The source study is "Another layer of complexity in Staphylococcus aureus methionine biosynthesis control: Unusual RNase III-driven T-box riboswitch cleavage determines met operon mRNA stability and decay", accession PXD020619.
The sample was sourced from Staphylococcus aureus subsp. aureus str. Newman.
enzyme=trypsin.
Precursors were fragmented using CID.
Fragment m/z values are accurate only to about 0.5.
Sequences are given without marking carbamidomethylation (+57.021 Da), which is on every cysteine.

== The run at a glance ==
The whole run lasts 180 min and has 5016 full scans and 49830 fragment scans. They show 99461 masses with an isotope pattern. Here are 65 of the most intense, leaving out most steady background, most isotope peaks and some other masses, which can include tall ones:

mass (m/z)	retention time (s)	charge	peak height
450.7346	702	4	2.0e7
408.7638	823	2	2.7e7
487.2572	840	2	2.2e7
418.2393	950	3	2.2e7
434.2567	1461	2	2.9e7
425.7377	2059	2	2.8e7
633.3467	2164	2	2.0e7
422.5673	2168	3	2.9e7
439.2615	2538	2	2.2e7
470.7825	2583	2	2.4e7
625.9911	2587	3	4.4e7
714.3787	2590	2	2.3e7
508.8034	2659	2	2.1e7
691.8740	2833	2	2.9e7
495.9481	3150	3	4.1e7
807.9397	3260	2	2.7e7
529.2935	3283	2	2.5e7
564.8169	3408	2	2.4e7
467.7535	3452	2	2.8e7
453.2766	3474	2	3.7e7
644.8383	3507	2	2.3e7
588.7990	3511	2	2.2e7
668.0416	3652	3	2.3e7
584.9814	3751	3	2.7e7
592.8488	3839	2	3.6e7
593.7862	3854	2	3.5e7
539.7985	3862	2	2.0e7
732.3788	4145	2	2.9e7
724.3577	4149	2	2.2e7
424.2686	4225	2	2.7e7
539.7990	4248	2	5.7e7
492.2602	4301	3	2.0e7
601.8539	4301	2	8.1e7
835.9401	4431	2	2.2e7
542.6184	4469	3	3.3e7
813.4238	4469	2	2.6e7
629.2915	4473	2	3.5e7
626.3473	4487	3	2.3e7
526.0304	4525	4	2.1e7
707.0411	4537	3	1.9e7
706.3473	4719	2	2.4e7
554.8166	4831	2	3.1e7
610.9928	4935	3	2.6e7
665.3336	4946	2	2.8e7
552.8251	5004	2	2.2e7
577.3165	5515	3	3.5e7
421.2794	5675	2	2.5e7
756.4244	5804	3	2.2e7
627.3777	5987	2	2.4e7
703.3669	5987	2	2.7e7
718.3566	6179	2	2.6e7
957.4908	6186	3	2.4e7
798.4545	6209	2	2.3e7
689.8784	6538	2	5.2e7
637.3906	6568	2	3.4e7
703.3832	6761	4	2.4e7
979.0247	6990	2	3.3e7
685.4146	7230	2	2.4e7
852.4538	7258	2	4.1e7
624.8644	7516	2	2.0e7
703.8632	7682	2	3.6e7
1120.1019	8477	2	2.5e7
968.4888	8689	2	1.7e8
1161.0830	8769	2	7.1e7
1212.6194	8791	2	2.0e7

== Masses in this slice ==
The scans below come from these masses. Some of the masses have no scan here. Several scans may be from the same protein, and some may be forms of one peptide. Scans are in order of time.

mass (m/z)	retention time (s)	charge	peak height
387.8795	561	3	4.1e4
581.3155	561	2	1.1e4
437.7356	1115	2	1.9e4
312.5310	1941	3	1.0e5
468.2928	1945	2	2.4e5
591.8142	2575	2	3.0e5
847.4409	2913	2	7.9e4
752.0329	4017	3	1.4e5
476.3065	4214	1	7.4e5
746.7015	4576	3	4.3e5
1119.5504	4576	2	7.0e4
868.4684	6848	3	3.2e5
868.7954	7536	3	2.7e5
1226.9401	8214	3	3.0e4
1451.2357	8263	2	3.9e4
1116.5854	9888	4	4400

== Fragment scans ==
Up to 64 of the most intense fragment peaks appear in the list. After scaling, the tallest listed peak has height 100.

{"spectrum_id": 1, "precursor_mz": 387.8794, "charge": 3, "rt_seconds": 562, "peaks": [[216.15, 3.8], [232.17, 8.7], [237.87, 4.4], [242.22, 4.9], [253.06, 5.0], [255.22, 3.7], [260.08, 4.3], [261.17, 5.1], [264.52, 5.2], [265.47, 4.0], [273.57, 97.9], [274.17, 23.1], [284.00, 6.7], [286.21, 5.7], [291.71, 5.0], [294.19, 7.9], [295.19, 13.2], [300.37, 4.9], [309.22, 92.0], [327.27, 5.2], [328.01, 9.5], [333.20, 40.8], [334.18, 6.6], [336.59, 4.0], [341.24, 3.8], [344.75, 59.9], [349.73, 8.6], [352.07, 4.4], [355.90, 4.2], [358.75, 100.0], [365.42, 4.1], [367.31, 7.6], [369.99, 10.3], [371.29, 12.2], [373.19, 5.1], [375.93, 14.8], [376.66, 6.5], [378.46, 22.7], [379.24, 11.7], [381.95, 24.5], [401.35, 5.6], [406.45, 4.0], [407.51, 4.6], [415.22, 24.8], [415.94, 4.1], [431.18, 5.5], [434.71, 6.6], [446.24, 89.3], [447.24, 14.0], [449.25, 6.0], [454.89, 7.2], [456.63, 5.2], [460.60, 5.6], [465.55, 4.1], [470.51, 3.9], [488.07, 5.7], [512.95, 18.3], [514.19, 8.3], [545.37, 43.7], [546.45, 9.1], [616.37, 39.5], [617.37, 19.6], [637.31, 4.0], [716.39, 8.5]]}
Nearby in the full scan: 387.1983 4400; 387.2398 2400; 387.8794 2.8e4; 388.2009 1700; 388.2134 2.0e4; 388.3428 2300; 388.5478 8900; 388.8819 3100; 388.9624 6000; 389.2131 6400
Peptide call: HRHDAVLTGR (99%)
Assigned peaks: 358.75: b6++; 273.57: y5++ or b4++; 446.24: y4; 545.37: y5; 333.20: y3; 616.37: y6; 415.22: b7++; 381.95: p-H2O+++; 512.95: y9++; 447.24: y4 13C; 546.45: y5 13C; 232.17: y2; 349.73: b6-H2O++; 716.39: b6; 294.19: b2; 431.18: b3

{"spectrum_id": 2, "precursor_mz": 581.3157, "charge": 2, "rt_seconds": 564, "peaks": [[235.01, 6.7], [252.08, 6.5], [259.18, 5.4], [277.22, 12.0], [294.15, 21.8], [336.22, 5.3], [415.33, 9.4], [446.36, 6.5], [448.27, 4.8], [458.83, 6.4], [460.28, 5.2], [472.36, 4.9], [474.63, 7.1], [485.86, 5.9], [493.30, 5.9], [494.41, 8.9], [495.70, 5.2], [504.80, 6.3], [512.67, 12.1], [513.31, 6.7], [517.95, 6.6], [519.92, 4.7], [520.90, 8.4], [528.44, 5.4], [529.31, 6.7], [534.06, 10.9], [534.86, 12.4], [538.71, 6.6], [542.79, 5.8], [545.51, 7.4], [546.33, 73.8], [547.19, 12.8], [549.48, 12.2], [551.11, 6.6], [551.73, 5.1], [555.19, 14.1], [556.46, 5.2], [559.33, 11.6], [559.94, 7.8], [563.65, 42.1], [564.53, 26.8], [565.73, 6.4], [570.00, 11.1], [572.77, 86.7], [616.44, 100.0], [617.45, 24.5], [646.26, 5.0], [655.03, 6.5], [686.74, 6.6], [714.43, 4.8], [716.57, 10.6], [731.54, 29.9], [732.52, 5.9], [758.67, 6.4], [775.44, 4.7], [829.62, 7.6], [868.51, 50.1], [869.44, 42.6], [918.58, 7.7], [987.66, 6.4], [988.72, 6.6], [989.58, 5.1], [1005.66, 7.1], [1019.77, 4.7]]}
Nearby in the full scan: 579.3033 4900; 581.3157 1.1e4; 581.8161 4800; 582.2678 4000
The same neutral mass as scan 1, at another charge and at about the same time. The peaks in common include scan 1's b2, b6, b7++, y4, y5 and y6.
Peptide call: HRHDAVLTGR (99%)
Assigned peaks: 616.44: y6; 572.77: p-H2O++; 546.33: b4; 868.51: y8; 731.54: y7; 294.15: b2; 547.19: b4 13C; 277.22: b2-NH3; 716.57: b6; 415.33: b7++; 494.41: b9++; 829.62: b7; 545.51: y5; 529.31: b4-NH3; 446.36: y4; 987.66: b9; 732.52: y7 13C; 714.43: y7-NH3

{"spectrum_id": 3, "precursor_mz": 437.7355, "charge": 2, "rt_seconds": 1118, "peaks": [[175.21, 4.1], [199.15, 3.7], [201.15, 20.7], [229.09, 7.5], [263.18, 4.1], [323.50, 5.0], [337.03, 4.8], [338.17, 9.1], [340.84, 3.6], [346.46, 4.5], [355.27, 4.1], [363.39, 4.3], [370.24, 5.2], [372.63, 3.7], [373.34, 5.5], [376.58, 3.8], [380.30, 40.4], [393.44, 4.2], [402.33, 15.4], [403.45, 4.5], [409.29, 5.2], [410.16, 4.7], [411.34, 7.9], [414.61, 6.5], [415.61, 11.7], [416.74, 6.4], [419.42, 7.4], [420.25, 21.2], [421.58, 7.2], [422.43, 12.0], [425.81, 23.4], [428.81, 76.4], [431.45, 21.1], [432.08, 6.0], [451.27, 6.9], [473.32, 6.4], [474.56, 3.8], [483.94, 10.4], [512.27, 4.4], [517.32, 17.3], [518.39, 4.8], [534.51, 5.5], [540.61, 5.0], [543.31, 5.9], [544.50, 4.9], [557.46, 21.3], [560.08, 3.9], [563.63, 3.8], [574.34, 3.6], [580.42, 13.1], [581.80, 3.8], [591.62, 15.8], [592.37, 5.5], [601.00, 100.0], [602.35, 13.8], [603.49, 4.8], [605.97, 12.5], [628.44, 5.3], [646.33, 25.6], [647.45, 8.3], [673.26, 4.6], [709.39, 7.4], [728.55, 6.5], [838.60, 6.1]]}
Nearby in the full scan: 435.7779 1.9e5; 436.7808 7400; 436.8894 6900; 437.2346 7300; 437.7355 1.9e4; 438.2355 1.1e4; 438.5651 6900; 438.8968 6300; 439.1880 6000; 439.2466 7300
Peptide call: DLEDRVK (80%)
Assigned peaks: 428.81: p-H2O++; 380.30: y6++; 646.33: y5; 201.15: a2; 517.32: y4; 402.33: y3; 647.45: y5 13C; 473.32: b4; 518.39: y4 13C; 403.45: y3 13C

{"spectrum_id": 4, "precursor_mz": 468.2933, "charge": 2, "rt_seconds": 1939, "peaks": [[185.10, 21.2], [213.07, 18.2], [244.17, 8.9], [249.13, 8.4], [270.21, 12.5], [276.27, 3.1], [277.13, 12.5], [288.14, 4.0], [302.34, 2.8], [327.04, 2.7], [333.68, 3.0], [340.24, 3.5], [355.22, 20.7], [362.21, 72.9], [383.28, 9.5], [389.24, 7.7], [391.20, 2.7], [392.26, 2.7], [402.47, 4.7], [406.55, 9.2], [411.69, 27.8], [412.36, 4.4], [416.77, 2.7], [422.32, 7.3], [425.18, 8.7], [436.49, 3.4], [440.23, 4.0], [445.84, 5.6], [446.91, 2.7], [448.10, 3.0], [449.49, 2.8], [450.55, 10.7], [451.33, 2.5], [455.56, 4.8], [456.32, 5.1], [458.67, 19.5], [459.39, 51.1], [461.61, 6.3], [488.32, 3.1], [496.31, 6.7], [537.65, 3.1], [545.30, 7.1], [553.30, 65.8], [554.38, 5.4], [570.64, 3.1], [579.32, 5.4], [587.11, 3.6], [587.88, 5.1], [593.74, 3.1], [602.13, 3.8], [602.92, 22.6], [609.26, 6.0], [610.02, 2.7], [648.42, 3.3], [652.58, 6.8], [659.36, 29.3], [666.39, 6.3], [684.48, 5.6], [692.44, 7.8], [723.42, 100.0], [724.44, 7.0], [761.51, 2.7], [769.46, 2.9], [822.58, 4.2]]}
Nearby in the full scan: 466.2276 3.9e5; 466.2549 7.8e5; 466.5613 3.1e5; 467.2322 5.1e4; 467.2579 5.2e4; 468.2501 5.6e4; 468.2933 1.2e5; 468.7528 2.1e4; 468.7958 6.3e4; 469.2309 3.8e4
Peptide call: IVGIGAHLR (99%)
Assigned peaks: 723.42: y7; 362.21: y7++; 553.30: y5; 459.39: p-H2O++; 411.69: y8++; 185.10: a2; 355.22: a4; 213.07: b2; 277.13: y5++; 270.21: b3; 383.28: b4; 425.18: y3; 249.13: y4++; 422.32: b5-H2O; 724.44: y7 13C; 496.31: y4; 666.39: y6; 554.38: y5 13C; 822.58: y8; 288.14: y2; 440.23: b5; 761.51: b8

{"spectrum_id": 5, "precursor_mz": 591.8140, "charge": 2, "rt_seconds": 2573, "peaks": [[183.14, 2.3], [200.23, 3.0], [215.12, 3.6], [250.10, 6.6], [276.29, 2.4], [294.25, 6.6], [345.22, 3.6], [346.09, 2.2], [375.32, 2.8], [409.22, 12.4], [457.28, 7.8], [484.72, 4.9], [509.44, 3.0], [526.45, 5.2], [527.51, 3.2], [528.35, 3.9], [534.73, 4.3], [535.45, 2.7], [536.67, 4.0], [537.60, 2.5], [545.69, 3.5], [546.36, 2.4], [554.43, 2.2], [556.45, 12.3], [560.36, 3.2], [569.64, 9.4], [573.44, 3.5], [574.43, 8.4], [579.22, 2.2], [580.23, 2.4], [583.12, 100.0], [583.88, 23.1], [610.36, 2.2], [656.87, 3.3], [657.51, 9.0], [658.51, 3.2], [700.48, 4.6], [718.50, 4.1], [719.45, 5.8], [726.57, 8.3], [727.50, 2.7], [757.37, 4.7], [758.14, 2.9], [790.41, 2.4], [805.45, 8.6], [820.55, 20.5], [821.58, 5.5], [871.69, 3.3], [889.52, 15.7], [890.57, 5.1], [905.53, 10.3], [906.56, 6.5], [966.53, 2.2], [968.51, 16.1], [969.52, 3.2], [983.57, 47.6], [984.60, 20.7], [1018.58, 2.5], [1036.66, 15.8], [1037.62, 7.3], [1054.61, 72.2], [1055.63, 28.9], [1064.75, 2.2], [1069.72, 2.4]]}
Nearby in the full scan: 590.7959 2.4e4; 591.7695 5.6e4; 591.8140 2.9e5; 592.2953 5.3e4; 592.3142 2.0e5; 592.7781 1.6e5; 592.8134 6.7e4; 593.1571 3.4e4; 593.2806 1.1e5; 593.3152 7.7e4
Peptide call: KAYYTVYFK (99%)
Assigned peaks: 583.12: p-H2O++; 1054.61: y8; 983.57: y7; 1055.63: y8 13C; 984.60: y7 13C; 820.55: y6; 1036.66: b8; 889.52: b7; 556.45: y4; 657.51: y5; 726.57: b6; 457.28: y3; 294.25: y2; 821.58: y6 13C; 526.45: b4; 890.57: b7 13C; 345.22: b3-H2O; 658.51: y5 13C; 200.23: b2; 727.50: b6 13C; 1018.58: b8-H2O; 276.29: y2-H2O; 183.14: b2-NH3; 610.36: b5-NH3; 966.53: y7-NH3

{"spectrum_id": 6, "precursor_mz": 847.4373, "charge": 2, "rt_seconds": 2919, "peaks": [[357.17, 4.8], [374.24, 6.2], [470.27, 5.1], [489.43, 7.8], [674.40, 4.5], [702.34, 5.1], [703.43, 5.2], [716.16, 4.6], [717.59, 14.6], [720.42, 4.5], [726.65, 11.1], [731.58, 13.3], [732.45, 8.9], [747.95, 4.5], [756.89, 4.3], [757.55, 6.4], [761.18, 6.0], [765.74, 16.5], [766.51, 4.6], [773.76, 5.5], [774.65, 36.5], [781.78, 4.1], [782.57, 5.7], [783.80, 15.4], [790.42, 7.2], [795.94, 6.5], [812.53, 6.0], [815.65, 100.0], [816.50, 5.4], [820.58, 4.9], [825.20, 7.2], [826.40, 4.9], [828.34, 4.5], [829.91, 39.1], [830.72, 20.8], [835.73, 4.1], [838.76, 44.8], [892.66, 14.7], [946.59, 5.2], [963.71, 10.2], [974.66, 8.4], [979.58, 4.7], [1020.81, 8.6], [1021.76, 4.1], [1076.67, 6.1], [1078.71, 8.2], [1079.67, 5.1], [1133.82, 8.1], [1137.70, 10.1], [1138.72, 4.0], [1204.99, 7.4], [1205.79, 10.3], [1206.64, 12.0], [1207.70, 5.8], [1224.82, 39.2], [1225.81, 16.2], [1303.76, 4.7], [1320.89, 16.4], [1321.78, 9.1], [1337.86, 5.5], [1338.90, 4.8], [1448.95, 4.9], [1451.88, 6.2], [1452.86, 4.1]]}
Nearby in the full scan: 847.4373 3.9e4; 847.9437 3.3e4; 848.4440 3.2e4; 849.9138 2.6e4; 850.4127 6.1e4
Peptide call: NQNISYKDLEDKVK (90%)
Assigned peaks: 838.76: p-H2O++; 1224.82: y10; 774.65: b13++; 1320.89: y11-NH3 or b11; 1225.81: y10 13C; 717.59: y12-H2O++; 731.58: y6; 726.65: y12++; 1205.79: b10; 963.71: b8; 1137.70: y9; 974.66: y8; 489.43: y4; 1451.88: y12; 1076.67: b9; 1337.86: y11; 946.59: b8-NH3; 703.43: b6-NH3; 470.27: b4; 820.58: a7; 1448.95: b12; 1338.90: y11 13C; 357.17: b3; 1303.76: b11-NH3; 720.42: b6; 1452.86: y12 13C; 1138.72: y9 13C

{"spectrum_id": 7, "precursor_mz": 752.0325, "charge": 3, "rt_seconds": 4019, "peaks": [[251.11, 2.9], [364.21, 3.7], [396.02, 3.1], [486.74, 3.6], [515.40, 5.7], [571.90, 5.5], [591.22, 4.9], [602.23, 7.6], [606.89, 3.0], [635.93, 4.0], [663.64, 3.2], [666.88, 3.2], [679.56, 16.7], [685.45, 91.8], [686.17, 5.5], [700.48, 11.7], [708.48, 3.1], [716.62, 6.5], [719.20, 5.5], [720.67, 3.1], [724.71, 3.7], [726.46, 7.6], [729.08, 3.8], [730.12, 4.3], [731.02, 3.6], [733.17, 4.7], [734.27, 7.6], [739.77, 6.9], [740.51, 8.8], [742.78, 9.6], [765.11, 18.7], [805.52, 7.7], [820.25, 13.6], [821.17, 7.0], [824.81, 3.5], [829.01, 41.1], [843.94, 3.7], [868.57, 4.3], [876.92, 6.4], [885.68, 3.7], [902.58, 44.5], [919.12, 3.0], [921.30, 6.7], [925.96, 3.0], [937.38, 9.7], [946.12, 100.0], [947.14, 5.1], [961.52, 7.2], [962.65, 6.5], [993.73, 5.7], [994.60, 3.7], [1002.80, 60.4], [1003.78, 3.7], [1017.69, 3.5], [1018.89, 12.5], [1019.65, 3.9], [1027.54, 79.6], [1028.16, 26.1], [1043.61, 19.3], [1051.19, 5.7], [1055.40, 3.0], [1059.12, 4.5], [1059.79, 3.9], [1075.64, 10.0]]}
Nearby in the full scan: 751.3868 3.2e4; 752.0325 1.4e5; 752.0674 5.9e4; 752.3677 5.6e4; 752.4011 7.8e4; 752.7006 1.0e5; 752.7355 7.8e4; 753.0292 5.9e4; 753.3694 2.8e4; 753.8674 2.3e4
Peptide call: SLYSFQEEQLGTAHAVQM[+15.9949]AK (99%)
Assigned peaks: 946.12: y17++; 685.45: y18+++; 1027.54: y18++; 902.58: y16++; 829.01: y15++; 765.11: y14++; 679.56: y18-H2O+++; 820.25: y15-H2O++ or y15-NH3++; 700.48: y13++; 726.46: b6; 515.40: y10++; 571.90: y11++; 635.93: y12++; 364.21: b3

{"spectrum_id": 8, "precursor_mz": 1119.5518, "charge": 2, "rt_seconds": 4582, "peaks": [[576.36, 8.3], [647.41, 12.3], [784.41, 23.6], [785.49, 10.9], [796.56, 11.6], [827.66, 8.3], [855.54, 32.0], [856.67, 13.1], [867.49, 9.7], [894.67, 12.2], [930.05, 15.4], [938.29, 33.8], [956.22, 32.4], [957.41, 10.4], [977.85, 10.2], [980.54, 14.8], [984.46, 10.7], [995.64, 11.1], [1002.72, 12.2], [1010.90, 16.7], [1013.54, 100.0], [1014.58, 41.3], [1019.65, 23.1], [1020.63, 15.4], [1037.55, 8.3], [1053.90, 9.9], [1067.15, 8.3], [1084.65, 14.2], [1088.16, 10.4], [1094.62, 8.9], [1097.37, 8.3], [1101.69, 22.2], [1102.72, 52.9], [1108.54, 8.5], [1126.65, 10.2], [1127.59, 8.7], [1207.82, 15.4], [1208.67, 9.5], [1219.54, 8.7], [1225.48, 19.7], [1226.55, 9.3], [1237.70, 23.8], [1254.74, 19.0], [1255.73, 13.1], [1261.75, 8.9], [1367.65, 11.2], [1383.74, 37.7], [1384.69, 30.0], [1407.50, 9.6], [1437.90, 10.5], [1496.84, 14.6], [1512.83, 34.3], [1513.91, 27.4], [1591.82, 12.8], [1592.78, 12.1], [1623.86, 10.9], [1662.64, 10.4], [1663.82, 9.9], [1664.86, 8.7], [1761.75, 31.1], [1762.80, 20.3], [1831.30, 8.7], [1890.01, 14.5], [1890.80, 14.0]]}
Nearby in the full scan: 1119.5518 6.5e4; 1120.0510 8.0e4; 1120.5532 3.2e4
Compared with scan 7, the neutral mass is about 15.99 Da lighter. Shifted by that mass, divided by the ion's charge: scan 7's y16++ to 894.67, y17++ to 938.29, y18++ to 1019.65.
Peptide call: SLYSFQEEQLGTAHAVQMAK (99%)
Assigned peaks: 1013.54: y10; 1014.58: y10 13C; 1383.74: y13; 1512.83: y14; 938.29: y17++; 855.54: y8; 1761.75: b16; 1384.69: y13 13C; 1513.91: y14 13C; 1237.70: y12-NH3; 784.41: y7; 1019.65: y18++; 1762.80: b16 13C; 1225.48: b10; 1254.74: y12; 1890.01: b17; 1084.65: a9; 856.67: y8 13C; 1255.73: y12 13C; 1591.82: b14; 647.41: y6; 894.67: y16++; 1592.78: b14 13C; 796.56: b14++; 1623.86: y15-NH3; 785.49: y7 13C; 984.46: b8; 1126.65: y11; 1226.55: b10 13C; 1094.62: b9-H2O; 1127.59: y11 13C; 576.36: y5

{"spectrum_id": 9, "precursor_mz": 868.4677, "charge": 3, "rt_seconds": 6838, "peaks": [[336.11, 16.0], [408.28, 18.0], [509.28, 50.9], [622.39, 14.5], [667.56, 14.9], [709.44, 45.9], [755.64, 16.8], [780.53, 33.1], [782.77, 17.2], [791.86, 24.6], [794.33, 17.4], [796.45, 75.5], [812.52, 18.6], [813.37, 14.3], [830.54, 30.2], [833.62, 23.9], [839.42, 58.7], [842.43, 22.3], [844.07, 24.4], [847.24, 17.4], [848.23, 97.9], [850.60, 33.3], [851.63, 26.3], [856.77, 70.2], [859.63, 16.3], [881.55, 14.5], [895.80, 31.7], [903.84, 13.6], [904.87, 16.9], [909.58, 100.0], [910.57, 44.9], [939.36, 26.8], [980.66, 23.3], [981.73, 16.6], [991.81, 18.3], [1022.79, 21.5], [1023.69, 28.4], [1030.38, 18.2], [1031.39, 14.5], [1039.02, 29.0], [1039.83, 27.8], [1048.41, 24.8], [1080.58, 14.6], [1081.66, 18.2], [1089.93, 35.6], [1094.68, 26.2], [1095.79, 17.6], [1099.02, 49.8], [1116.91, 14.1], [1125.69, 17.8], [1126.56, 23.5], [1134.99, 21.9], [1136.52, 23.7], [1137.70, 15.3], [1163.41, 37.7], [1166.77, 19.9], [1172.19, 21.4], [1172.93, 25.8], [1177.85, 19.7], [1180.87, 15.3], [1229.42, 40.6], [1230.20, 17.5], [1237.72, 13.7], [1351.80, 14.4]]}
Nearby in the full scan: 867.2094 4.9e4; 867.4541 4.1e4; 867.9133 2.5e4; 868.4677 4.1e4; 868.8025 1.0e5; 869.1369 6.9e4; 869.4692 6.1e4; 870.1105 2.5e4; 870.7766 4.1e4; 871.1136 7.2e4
Peptide call: VHVPYAITVNGTSQNILSSLTFNK (99%)
Assigned peaks: 909.58: y8; 848.23: b16++; 796.45: y7; 509.28: y4; 1099.02: b21++; 709.44: y6; 910.57: y8 13C; 1229.42: b23++; 1163.41: b22-H2O++; 780.53: b7; 1094.68: b10; 1048.41: b20++; 980.66: b9; 1134.99: y21++; 1022.79: y9; 1172.19: b22++; 812.52: y15++; 991.81: b19++; 408.28: y3; 1125.69: y21-H2O++; 1095.79: b10 13C; 904.87: b17++; 755.64: y14++; 981.73: b9 13C; 667.56: b6 or y12-H2O++; 881.55: b8; 622.39: y5; 1351.80: y12

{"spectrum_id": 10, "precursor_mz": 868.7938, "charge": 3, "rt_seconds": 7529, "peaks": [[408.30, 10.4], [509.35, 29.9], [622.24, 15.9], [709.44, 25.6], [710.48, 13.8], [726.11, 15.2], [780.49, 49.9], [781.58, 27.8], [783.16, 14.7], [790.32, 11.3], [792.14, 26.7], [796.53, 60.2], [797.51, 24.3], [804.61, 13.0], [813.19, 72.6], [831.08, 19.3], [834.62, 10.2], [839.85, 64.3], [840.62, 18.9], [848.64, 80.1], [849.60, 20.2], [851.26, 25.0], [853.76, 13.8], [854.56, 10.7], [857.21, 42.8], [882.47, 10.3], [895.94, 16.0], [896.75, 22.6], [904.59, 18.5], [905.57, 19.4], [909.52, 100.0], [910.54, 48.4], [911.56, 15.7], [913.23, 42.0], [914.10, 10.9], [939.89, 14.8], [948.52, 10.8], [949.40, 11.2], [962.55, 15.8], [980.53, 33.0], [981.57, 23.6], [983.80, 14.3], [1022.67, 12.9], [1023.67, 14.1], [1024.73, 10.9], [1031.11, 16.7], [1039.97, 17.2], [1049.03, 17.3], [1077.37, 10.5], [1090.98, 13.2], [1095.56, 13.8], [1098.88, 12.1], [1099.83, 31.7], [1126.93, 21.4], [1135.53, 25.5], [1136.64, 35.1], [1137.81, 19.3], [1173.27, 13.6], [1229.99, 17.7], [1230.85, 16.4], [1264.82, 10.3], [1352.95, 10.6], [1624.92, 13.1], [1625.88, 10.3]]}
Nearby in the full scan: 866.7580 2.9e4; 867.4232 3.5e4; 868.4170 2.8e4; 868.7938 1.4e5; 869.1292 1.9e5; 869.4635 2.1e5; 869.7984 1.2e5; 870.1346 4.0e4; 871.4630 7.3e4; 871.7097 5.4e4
Against scan 9, the neutral mass is about 0.98 Da heavier. The peaks in common include that scan's b9, b16++, y3, y4, y6, y7, y8 and y9.
Peptide call: VHVPYAITVN[+0.9840]GTSQNILSSLTFNK (90%)
Assigned peaks: 909.52: y8; 848.64: b16++; 813.19: y15++; 796.53: y7; 780.49: b7; 910.54: y8 13C; 913.23: y17++; 1136.64: y10; 980.53: b9; 509.35: y4; 781.58: b7 13C; 792.14: b15++; 709.44: y6; 1135.53: y21++ or b11-NH3; 797.51: y7 13C; 981.57: b9 13C; 1137.81: y10 13C; 1229.99: b23++; 962.55: b9-H2O; 726.11: b14-H2O++; 783.16: b15-H2O++; 1095.56: b10; 710.48: y6 13C; 1624.92: y15; 1022.67: y9; 948.52: b18++; 408.30: y3; 1625.88: y15 13C; 1264.82: y11

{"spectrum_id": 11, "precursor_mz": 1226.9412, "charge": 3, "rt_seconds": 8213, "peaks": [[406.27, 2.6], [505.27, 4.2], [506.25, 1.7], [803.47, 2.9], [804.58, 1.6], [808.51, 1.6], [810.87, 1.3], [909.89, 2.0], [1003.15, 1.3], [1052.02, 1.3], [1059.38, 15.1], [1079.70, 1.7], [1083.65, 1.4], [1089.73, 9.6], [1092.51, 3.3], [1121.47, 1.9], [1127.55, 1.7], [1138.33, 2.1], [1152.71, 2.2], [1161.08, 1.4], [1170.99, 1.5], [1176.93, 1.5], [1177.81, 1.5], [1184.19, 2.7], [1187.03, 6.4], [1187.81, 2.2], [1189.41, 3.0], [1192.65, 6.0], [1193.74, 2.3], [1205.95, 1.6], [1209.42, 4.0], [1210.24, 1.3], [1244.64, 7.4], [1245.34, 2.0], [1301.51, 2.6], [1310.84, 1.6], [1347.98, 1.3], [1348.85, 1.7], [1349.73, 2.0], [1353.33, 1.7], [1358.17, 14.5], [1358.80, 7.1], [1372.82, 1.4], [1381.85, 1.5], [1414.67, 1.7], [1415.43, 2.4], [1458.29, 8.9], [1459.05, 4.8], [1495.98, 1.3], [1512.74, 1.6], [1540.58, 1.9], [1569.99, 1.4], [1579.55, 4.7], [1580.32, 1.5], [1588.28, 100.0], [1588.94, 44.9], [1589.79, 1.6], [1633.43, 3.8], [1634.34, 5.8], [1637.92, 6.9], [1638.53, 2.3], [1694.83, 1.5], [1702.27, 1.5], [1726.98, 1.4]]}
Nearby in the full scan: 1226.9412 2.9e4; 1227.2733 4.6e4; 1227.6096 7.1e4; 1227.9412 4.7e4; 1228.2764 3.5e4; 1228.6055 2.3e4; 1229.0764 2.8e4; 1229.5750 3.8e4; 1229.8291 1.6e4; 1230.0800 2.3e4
Peptide call: NYQVPYSINLNGTSTNILSNLSFSN[+0.9840]KPWTNYK (50%); alternatively NYQVPYSINLNGTSTNILSNLSFSNKPWTN[+0.9840]YK (10%); alternatively NYQVPYSINLN[+0.9840]GTSTNILSNLSFSNKPWTNYK (10%); alternatively NYQVPYSINLNGTSTN[+0.9840]ILSNLSFSNKPWTNYK (5%)
The doubt is over which residue is modified.
Assigned peaks (first sequence): 1588.28: y28++; 1358.17: y24++; 1187.03: y21++; 1192.65: b10; 505.27: b4; 1193.74: b10 13C; 506.25: b4 13C

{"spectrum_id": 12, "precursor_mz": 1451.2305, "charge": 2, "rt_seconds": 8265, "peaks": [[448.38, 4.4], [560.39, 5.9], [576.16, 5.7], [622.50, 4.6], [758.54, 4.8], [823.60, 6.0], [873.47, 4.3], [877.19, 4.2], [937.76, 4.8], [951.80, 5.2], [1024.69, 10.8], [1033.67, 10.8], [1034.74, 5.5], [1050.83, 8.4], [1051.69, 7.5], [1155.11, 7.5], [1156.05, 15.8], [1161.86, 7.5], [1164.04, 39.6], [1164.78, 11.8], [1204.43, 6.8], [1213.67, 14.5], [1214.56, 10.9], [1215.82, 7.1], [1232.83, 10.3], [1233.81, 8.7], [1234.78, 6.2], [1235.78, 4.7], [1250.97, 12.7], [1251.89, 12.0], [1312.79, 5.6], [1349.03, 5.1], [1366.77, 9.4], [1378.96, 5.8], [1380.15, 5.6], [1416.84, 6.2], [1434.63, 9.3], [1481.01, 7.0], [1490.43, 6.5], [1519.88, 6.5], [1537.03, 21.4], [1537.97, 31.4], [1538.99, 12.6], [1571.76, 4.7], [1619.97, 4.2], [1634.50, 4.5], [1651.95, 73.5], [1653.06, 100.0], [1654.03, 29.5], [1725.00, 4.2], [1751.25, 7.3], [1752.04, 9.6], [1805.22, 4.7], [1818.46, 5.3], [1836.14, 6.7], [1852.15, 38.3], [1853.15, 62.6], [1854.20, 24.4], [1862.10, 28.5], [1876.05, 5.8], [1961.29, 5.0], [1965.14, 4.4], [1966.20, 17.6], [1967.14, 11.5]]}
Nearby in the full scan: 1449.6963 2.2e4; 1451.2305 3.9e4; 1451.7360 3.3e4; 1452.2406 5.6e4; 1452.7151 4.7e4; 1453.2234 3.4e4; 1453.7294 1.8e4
Peptide call: ANYQVPYTITVNGTSQN[+0.9840]ILSNLTFNK (75%); alternatively ANYQVPYTITVN[+0.9840]GTSQNILSNLTFNK (10%)
The doubt is over which residue is modified.
Assigned peaks (first sequence): 1651.95: y15; 1853.15: b17; 1164.04: y21++; 1852.15: y17; 1537.97: y14; 1854.20: b17 13C; 1966.20: b18; 1250.97: b11; 1538.99: y14 13C; 1251.89: b11 13C; 1164.78: y10; 1967.14: b18 13C; 1033.67: b9-NH3; 1024.69: y19-H2O++; 1232.83: b11-H2O; 1050.83: b9; 1751.25: y16; 1481.01: y13; 1204.43: y22-H2O++; 1836.14: b17-NH3; 1519.88: y14-H2O; 823.60: y7; 1034.74: b9-NH3 13C; 937.76: b8; 622.50: y5; 1965.14: y18

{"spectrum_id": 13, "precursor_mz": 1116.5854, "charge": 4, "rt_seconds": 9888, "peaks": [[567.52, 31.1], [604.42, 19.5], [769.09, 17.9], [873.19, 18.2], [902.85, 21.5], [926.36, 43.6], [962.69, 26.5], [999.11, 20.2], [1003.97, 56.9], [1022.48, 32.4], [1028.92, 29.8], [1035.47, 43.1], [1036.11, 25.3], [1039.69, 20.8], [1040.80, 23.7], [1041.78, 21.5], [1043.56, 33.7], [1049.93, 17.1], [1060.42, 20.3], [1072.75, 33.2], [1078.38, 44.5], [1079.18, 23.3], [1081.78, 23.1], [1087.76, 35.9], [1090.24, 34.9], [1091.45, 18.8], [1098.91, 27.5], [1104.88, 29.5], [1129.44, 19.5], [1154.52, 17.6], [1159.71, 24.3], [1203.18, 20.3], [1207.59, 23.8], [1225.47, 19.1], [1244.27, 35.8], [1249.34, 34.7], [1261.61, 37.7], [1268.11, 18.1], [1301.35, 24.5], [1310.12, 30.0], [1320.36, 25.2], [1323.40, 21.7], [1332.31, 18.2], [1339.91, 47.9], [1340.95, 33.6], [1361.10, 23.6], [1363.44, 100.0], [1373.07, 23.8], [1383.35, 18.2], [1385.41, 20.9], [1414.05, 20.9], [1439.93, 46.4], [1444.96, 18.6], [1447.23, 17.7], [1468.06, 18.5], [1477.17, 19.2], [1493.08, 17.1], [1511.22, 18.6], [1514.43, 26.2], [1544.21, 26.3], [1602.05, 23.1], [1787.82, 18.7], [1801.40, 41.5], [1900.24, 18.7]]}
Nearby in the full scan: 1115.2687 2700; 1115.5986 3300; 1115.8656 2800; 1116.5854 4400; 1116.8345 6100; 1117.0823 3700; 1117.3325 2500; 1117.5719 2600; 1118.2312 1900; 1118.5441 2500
Peptide call: unidentified

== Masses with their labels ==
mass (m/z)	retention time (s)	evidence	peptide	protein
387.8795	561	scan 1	HRHDAVLTGR	ribD
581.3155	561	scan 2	HRHDAVLTGR	ribD
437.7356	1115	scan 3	DLEDRVK (uncertain)	NWMN_1872, if the peptide is right
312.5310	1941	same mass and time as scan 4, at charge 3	IVGIGAHLR	ribD
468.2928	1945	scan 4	IVGIGAHLR	ribD
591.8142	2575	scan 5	KAYYTVYFK	NWMN_1872 (or a close relative)
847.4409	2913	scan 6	NQNISYKDLEDKVK	NWMN_1872
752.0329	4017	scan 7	SLYSFQEEQLGTAHAVQM[+15.9949]AK	a variant or close relative of glmU
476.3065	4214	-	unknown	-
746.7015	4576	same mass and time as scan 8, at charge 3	SLYSFQEEQLGTAHAVQMAK	a variant or close relative of glmU
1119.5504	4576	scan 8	SLYSFQEEQLGTAHAVQMAK	a variant or close relative of glmU
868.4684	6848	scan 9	VHVPYAITVNGTSQNILSSLTFNK	NWMN_1872
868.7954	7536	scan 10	VHVPYAITVN[+0.9840]GTSQNILSSLTFNK	NWMN_1872
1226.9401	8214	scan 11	NYQVPYSINLNGTSTNILSNLSFSN[+0.9840]KPWTNYK (uncertain)	NWMN_1872 (or a close relative), if the peptide is right
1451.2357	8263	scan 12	ANYQVPYTITVNGTSQN[+0.9840]ILSNLTFNK (site uncertain)	NWMN_1872
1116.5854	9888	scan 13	unknown	-

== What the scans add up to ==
- Scans 1, 2 and 4: 2 peptides of Riboflavin biosynthesis protein RibD (ribD, A0A0H3K8V2). These scans cover residues 35-43 and 180-189 of its 347 residues.
- Scans 5, 6, 9, 10 and 12: 4 peptides of 65 kDa membrane protein (NWMN_1872, A6QIG2). These scans cover residues 49-72, 158-197 and 325-333 of its 584 residues. 1 of the peptides could also come from a close relative. Scans 3 and 11 may belong here too.